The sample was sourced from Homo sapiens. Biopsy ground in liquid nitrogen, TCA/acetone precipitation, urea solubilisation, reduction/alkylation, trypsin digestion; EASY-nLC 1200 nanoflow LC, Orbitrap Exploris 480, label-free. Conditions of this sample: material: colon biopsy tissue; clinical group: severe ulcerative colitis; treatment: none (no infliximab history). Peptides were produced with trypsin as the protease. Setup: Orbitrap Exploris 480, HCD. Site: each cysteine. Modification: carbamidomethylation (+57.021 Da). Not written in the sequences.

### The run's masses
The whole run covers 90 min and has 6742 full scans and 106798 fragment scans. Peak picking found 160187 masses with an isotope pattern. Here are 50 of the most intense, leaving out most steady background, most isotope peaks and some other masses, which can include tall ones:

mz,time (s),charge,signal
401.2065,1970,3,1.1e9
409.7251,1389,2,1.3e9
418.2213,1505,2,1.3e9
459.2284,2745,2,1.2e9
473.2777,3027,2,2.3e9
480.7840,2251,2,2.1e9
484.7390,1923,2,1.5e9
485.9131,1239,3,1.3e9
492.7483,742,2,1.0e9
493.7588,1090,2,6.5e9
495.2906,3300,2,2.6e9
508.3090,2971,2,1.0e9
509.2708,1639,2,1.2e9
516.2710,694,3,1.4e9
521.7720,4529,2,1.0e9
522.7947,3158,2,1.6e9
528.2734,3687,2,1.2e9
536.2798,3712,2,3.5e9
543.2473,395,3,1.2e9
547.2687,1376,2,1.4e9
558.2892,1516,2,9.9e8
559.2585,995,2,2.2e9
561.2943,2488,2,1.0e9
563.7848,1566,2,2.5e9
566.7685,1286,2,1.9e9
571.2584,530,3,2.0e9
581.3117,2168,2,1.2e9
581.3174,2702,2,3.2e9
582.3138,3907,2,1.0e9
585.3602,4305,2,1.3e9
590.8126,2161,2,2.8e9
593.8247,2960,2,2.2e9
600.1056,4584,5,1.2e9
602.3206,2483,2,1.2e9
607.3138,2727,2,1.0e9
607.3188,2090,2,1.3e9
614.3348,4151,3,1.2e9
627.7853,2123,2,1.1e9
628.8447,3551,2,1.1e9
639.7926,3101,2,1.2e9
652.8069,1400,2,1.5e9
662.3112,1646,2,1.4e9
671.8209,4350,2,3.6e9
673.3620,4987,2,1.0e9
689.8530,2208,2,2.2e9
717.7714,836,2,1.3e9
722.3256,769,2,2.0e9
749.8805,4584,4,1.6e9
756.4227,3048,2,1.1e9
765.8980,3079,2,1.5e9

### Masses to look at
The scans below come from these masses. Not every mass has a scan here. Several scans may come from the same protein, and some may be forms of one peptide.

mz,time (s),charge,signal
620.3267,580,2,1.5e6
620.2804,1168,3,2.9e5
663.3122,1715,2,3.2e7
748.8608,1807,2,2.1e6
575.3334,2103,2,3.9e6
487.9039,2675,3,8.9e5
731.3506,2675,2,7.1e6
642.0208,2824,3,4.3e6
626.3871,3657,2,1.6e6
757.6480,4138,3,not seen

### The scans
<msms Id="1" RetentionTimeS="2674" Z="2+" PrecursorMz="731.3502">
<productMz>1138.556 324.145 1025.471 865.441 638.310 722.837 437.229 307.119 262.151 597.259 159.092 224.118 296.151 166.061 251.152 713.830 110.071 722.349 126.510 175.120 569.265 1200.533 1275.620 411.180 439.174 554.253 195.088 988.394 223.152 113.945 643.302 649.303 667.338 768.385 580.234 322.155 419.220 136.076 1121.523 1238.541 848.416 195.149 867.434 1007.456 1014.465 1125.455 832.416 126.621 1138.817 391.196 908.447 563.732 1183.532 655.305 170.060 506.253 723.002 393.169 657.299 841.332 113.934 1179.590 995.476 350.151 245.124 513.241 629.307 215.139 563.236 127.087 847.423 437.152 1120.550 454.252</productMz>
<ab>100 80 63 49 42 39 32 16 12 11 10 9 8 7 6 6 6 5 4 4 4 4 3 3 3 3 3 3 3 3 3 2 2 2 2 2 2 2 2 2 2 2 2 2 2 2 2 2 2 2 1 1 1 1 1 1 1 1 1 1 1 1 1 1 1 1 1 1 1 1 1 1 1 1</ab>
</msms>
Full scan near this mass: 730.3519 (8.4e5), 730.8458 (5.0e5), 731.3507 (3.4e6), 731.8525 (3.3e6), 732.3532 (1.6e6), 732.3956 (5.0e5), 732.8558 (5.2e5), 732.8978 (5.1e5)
Fragment matches: 175.120 -> y1, 262.151 -> y2, 391.196 -> y3, 554.253 -> y4, 667.338 -> y5, 768.385 -> y6, 865.441 -> y7, 1025.471 -> y8, 513.241 -> y8(2+), 1138.556 -> y9, 1275.620 -> y10, 638.310 -> y10(2+), 324.145 -> b2, 437.229 -> b3, 597.259 -> b4, 908.447 -> b7, 1200.533 -> b9, 245.124 -> y2-17, 847.423 -> y7-18, 848.416 -> y7-17, 1007.456 -> y8-18, 1120.550 -> y9-18, 1121.523 -> y9-17, 629.307 -> y10-18(2+), 419.220 -> b3-18, 296.151 -> a2, 569.265 -> a4, 722.349 -> precursor-18(2+), 722.837 -> precursor-17(2+), 215.139 -> int. TL, 251.152 -> int. HL, 411.180 -> int. HLC, 110.071 -> immonium H, 136.076 -> immonium Y, 159.092 -> immonium W
First choice: WHLCPTLYESR [99%]
Source protein: UPF0696 protein C11orf68 (C11orf68, Q9H3H3)

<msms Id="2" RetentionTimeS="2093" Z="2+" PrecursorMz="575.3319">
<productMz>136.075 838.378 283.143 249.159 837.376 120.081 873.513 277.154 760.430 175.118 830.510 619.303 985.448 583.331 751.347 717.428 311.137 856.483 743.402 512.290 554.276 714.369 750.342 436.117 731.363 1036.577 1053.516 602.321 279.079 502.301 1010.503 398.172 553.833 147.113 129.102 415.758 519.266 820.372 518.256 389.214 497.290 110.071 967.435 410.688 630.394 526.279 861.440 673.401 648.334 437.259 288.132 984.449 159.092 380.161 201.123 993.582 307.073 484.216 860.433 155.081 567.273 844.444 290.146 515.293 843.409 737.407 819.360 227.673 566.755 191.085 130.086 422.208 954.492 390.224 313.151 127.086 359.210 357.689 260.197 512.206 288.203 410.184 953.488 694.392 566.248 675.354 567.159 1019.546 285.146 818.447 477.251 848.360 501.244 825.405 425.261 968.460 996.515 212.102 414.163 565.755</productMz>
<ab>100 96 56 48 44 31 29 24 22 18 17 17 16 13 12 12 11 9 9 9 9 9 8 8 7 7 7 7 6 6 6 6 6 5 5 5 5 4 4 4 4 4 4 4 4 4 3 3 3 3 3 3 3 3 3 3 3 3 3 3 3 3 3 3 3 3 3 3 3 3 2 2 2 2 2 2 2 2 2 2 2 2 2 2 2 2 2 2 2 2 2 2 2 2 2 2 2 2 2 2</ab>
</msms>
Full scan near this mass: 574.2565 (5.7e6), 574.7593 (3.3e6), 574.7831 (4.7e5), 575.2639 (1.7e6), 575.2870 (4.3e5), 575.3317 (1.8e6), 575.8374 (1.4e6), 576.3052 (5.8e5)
Fragment matches: 147.113 -> y1, 260.197 -> y2, 502.301 -> y4, 673.401 -> y5, 760.430 -> y6, 873.513 -> y7, 437.259 -> y7(2+), 1036.577 -> y8, 277.154 -> b2, 129.102 -> y1-18, 130.086 -> y1-17, 743.402 -> y6-17, 856.483 -> y7-17, 1019.546 -> y8-17, 249.159 -> a2, 501.244 -> int. SK[+43.0058]NQ, 136.075 -> immonium Y
First choice: LYLSK[+43.0058]NQLK [90%]
Source protein: Decorin (DCN, P07585)

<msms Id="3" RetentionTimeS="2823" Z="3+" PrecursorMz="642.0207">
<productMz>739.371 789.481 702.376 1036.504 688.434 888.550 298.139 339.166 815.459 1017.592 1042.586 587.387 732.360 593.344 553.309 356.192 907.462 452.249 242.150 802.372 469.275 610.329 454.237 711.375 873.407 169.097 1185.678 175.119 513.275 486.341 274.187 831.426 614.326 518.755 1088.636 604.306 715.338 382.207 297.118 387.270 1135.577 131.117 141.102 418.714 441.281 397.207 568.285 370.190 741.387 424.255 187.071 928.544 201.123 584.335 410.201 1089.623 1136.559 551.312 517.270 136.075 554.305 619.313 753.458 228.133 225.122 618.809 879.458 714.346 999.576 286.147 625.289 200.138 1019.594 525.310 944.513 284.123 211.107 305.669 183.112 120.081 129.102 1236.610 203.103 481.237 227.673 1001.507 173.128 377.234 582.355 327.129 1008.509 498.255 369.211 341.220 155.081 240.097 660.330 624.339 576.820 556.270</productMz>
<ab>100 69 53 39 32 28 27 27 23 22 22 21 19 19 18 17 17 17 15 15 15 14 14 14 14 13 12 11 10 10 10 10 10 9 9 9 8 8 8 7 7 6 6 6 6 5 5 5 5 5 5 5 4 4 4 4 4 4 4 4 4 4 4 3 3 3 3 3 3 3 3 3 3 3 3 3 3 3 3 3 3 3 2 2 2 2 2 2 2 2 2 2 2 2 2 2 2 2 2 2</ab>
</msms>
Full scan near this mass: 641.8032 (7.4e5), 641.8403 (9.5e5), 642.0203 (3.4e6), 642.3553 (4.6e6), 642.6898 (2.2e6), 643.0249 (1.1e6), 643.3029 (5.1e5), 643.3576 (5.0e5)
Fragment matches: 175.119 -> y1, 274.187 -> y2, 387.270 -> y3, 486.341 -> y4, 587.387 -> y5, 688.434 -> y6, 789.481 -> y7, 888.550 -> y8, 1017.592 -> y9, 1088.636 -> y10, 1185.678 -> y11, 593.344 -> y11(2+), 286.147 -> b2, 454.237 -> b4, 553.309 -> b5, 610.329 -> b6, 305.669 -> b6(2+), 739.371 -> b7, 370.190 -> b7(2+), 418.714 -> b8(2+), 907.462 -> b9, 1036.504 -> b10, 518.755 -> b10(2+), 1135.577 -> b11, 568.285 -> b11(2+), 1236.610 -> b12, 618.809 -> b12(2+), 999.576 -> y9-18, 584.335 -> y11-18(2+), 410.201 -> b8-17(2+), 660.330 -> b13-18(2+), 525.310 -> a5, 711.375 -> a7, 1008.509 -> a10, 141.102 -> int. PA-28, 169.097 -> int. PA, 173.128 -> int. VT-28, 183.112 -> int. VT-18, 187.071 -> int. GE, 201.123 -> int. VT, 203.103 -> int. TT, 228.133 -> int. AVG, 284.123 -> int. GEP, 298.139 -> int. EPA, 397.207 -> int. EPAV, 498.255 -> int. PAEVT, 619.313 -> b12(2+) 13C
First choice: REPAVGEPAEVTTTVLVR [99%]
Source protein: Intercellular adhesion molecule 1 (ICAM1, P05362)

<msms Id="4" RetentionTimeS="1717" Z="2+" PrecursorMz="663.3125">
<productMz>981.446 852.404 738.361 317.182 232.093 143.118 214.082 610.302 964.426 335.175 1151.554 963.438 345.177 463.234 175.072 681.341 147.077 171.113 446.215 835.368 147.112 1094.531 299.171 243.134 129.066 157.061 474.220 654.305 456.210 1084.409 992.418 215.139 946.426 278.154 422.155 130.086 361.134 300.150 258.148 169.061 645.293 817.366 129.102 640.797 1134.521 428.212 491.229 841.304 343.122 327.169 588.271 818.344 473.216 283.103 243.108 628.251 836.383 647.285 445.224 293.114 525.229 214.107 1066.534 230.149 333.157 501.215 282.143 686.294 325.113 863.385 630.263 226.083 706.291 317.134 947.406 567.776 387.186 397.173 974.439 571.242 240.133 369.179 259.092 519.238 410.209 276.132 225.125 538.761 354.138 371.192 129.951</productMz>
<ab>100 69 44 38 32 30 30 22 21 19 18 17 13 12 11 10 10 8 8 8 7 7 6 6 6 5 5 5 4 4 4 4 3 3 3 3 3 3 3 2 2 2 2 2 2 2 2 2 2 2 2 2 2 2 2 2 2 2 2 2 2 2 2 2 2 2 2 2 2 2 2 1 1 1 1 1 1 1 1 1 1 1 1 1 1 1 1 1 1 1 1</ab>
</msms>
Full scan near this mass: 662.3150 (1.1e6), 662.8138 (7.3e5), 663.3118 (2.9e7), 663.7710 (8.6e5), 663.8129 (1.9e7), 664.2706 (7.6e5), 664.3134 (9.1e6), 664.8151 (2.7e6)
Fragment matches: 147.112 -> y1, 278.154 -> y2, 335.175 -> y3, 463.234 -> y4, 610.302 -> y5, 681.341 -> y6, 738.361 -> y7, 852.404 -> y8, 981.446 -> y9, 491.229 -> y9(2+), 1094.531 -> y10, 1151.554 -> y11, 175.072 -> b2, 232.093 -> b3, 345.177 -> b4, 474.220 -> b5, 863.385 -> b9, 129.102 -> y1-18, 130.086 -> y1-17, 445.224 -> y4-18, 963.438 -> y9-18, 964.426 -> y9-17, 538.761 -> y10-18(2+), 1134.521 -> y11-17, 157.061 -> b2-18, 214.082 -> b3-18, 327.169 -> b4-18, 456.210 -> b5-18, 571.242 -> b6-17, 147.077 -> a2, 317.182 -> a4, 654.305 -> precursor-18(2+), 129.066 -> int. GA, 143.118 -> int. GI-28, 171.113 -> int. GI, 215.139 -> int. IE-28, 225.125 -> int. IE-18, 240.133 -> int. SGI-18, 243.108 -> int. NGA, 243.134 -> int. IE, 258.148 -> int. SGI, 276.132 -> int. FQ, 333.157 -> int. FQG, 387.186 -> int. SGIE
First choice: SSGIENGAFQGMK [99%]
Source protein: Decorin (DCN, P07585)

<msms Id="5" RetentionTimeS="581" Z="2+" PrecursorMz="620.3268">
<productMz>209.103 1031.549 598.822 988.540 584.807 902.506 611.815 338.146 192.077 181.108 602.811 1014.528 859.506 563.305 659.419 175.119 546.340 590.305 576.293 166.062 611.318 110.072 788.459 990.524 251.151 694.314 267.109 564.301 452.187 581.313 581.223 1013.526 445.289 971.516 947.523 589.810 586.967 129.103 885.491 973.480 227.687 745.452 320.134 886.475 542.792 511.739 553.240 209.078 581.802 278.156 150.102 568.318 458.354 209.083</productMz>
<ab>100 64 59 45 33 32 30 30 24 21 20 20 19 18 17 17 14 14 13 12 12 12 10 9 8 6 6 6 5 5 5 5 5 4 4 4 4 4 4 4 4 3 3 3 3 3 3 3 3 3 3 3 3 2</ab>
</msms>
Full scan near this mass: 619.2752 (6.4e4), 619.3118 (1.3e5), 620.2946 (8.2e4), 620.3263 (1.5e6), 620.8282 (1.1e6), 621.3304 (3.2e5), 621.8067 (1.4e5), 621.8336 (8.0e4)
Fragment matches: 175.119 -> y1, 445.289 -> y3, 546.340 -> y4, 659.419 -> y5, 788.459 -> y6, 902.506 -> y7, 1031.549 -> y8, 584.807 -> y9(2+), 209.103 -> b2, 338.146 -> b3, 452.187 -> b4, 694.314 -> b6, 1013.526 -> y8-18, 1014.528 -> y8-17, 576.293 -> y9-17(2+), 320.134 -> b3-18, 181.108 -> a2, 611.318 -> precursor-18(2+), 611.815 -> precursor-17(2+), 267.109 -> int. HE, 110.072 -> immonium H
First choice: AHENEITK[+43.0058]VR [90%]
Source protein: Decorin (DCN, P07585)

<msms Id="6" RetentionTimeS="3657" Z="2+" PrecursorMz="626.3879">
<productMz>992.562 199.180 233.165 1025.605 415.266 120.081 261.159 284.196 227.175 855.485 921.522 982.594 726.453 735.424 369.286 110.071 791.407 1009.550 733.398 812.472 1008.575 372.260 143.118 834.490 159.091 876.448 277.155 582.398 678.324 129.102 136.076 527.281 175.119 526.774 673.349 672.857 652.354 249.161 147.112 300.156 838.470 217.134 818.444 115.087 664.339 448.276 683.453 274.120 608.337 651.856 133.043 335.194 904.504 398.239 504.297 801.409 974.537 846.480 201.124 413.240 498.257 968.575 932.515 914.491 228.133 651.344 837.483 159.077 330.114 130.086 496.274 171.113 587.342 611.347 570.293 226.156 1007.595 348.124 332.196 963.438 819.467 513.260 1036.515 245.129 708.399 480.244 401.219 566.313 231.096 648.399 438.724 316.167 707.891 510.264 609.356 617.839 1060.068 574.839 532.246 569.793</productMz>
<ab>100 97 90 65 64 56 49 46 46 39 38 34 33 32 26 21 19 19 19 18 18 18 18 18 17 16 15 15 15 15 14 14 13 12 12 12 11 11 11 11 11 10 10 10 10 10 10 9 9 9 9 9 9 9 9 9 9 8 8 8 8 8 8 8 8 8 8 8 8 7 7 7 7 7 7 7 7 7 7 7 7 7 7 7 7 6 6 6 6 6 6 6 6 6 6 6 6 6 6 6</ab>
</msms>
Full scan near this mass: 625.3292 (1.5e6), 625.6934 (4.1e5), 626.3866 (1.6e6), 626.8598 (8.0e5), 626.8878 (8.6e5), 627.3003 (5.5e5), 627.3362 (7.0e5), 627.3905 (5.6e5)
Fragment matches: 147.112 -> y1, 415.266 -> y3, 726.453 -> y6, 855.485 -> y7, 968.575 -> y8, 1025.605 -> y9, 227.175 -> b2, 284.196 -> b3, 129.102 -> y1-18, 130.086 -> y1-17, 398.239 -> y3-17, 837.483 -> y7-18, 838.470 -> y7-17, 1007.595 -> y9-18, 1008.575 -> y9-17, 504.297 -> y9-18(2+), 609.356 -> b6-18, 199.180 -> a2, 300.156 -> int. GIE, 413.240 -> int. LGIE
First choice: LLGIETPLPK[+43.0058]K [90%]
Source protein: Intercellular adhesion molecule 1 (ICAM1, P05362)

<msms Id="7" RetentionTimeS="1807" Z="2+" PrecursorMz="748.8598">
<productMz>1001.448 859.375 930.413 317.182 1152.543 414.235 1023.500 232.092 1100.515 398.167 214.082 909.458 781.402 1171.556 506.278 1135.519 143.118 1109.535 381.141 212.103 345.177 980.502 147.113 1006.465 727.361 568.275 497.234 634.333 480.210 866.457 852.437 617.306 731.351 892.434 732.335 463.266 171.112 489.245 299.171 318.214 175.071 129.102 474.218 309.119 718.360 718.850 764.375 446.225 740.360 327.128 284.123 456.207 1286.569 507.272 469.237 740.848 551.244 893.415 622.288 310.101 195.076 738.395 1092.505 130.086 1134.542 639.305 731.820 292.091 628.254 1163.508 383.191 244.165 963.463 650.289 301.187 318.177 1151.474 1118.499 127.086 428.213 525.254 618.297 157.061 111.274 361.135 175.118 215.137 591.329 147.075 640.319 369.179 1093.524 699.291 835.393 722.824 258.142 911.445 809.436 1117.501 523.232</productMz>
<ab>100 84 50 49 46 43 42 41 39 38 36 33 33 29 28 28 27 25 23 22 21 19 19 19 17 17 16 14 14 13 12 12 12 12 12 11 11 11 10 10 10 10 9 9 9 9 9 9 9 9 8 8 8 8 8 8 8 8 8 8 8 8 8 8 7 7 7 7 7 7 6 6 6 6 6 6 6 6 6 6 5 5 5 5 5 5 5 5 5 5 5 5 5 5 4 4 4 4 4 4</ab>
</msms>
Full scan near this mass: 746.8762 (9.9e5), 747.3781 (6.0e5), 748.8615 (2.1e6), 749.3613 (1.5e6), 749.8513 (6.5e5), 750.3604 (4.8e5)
Against scan 4, this peptide measures about 171.09 Da heavier. Shared peaks include that scan's b2, b3, b4, b5 and y1. Moved by the same mass: scan 4's y3 to 506.278 (y4 here), y4 to 634.333 (y5 here), y5 to 781.402 (y6 here), y6 to 852.437 (y7 here), y7 to 909.458 (y8 here).
Fragment matches: 147.113 -> y1, 318.214 -> y2, 506.278 -> y4, 634.333 -> y5, 781.402 -> y6, 852.437 -> y7, 909.458 -> y8, 1023.500 -> y9, 1152.543 -> y10, 175.071 -> b2, 232.092 -> b3, 345.177 -> b4, 474.218 -> b5, 129.102 -> y1-18, 130.086 -> y1-17, 301.187 -> y2-17, 489.245 -> y4-17, 617.306 -> y5-17, 764.375 -> y6-17, 892.434 -> y8-17, 1134.542 -> y10-18, 1135.519 -> y10-17, 157.061 -> b2-18, 214.082 -> b3-18, 456.207 -> b5-18, 628.254 -> b7-17, 699.291 -> b8-17, 147.075 -> a2, 317.182 -> a4, 446.225 -> a5, 258.142 -> int. SGI
First choice: SSGIENGAFQGMK[+43.0058]K [90%]
Source protein: Decorin (DCN, P07585)

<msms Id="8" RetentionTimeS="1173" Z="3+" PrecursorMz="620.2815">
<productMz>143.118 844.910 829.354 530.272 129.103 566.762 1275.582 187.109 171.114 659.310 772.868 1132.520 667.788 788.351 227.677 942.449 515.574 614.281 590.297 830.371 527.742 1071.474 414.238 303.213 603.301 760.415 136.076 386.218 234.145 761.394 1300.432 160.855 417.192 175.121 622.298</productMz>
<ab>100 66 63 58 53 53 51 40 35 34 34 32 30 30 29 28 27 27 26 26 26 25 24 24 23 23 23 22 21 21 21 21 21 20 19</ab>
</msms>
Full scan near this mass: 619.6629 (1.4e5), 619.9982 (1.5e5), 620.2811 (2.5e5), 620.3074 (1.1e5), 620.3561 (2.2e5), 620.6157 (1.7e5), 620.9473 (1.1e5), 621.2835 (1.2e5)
Fragment matches: 175.121 -> y1, 386.218 -> y4, 530.272 -> y6, 659.310 -> y7, 788.351 -> y8, 417.192 -> b3, 829.354 -> b7, 942.449 -> b8, 1071.474 -> b9, 614.281 -> precursor-18(3+)
First choice: RMEPGEELEEEGSPGGR [99%]
Source protein: UPF0696 protein C11orf68 (C11orf68, Q9H3H3)

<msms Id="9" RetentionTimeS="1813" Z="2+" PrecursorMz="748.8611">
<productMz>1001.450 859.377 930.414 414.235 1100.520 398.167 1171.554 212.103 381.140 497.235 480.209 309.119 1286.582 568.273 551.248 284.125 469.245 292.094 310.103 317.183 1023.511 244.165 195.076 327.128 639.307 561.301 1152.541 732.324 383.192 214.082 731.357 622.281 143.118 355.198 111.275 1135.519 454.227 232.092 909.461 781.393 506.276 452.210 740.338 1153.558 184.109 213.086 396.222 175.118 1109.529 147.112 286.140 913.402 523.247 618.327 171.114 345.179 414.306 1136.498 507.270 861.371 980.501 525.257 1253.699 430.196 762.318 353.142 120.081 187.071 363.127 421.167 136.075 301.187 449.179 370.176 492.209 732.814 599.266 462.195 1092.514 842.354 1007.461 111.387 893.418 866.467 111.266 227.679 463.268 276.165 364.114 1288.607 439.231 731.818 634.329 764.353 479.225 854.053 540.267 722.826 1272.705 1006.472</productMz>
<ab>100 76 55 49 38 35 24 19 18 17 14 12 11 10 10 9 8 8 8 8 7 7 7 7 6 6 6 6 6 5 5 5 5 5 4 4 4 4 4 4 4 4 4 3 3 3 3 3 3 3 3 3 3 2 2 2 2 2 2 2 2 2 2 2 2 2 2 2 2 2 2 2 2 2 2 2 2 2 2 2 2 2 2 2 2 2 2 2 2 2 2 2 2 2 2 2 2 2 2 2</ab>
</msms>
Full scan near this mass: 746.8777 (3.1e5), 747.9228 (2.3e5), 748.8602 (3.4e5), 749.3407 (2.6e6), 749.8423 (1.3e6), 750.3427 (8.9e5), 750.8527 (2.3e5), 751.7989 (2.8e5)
Fragment matches: 147.112 -> y1, 506.276 -> y4, 634.329 -> y5, 781.393 -> y6, 909.461 -> y8, 1023.511 -> y9, 1152.541 -> y10, 232.092 -> b3, 345.179 -> b4, 301.187 -> y2-17, 1006.472 -> y9-17, 1135.519 -> y10-17, 568.273 -> y10-17(2+), 214.082 -> b3-18, 317.183 -> a4, 740.338 -> precursor-17(2+), 120.081 -> immonium F
First choice: SSGIENGAFQGMK[+43.0058]K [25%] or SSGIENGAFQGMKK[+43.0058] [15%]
Localization is not certain.
Source protein: Decorin (DCN, P07585), if the peptide is right

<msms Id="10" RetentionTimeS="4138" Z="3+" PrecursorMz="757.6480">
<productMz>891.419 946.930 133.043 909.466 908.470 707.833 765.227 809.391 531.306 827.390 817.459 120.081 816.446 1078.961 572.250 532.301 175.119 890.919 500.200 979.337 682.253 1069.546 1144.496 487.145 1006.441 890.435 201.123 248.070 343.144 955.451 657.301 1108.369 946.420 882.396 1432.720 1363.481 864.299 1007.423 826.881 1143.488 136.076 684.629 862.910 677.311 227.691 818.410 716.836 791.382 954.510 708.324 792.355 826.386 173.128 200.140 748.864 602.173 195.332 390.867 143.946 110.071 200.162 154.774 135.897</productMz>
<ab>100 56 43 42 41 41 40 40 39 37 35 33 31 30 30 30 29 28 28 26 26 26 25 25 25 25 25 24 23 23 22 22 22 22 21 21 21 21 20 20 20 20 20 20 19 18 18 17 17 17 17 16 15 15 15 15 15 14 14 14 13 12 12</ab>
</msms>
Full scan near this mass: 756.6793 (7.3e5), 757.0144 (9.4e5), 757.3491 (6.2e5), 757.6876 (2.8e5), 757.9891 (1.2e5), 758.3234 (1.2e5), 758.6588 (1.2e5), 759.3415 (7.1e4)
Fragment matches: none made
First choice: no peptide assigned

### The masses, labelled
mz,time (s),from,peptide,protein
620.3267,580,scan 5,AHENEITK[+43.0058]VR,DCN
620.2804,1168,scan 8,RMEPGEELEEEGSPGGR,C11orf68
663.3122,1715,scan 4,SSGIENGAFQGMK,DCN
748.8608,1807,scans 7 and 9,SSGIENGAFQGMK[+43.0058]K,DCN
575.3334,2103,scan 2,LYLSK[+43.0058]NQLK,DCN
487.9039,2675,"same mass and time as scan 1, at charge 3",WHLCPTLYESR,C11orf68
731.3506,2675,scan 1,WHLCPTLYESR,C11orf68
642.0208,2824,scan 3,REPAVGEPAEVTTTVLVR,ICAM1
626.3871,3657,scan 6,LLGIETPLPK[+43.0058]K,ICAM1
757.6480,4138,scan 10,not assigned,-

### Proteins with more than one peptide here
- Scans 1 and 8: 2 peptides of UPF0696 protein C11orf68 (C11orf68, Q9H3H3). These scans cover residues 41-57 and 260-270 of its 292 residues.
- Scans 2, 4, 5 and 7: 4 peptides of Decorin (DCN, P07585). These scans cover residues 134-142, 157-166 and 188-201 of its 359 residues. Scan 9 may belong here too.
- Scans 3 and 6: 2 peptides of Intercellular adhesion molecule 1 (ICAM1, P05362). These scans cover residues 57-67 and 159-176 of its 532 residues.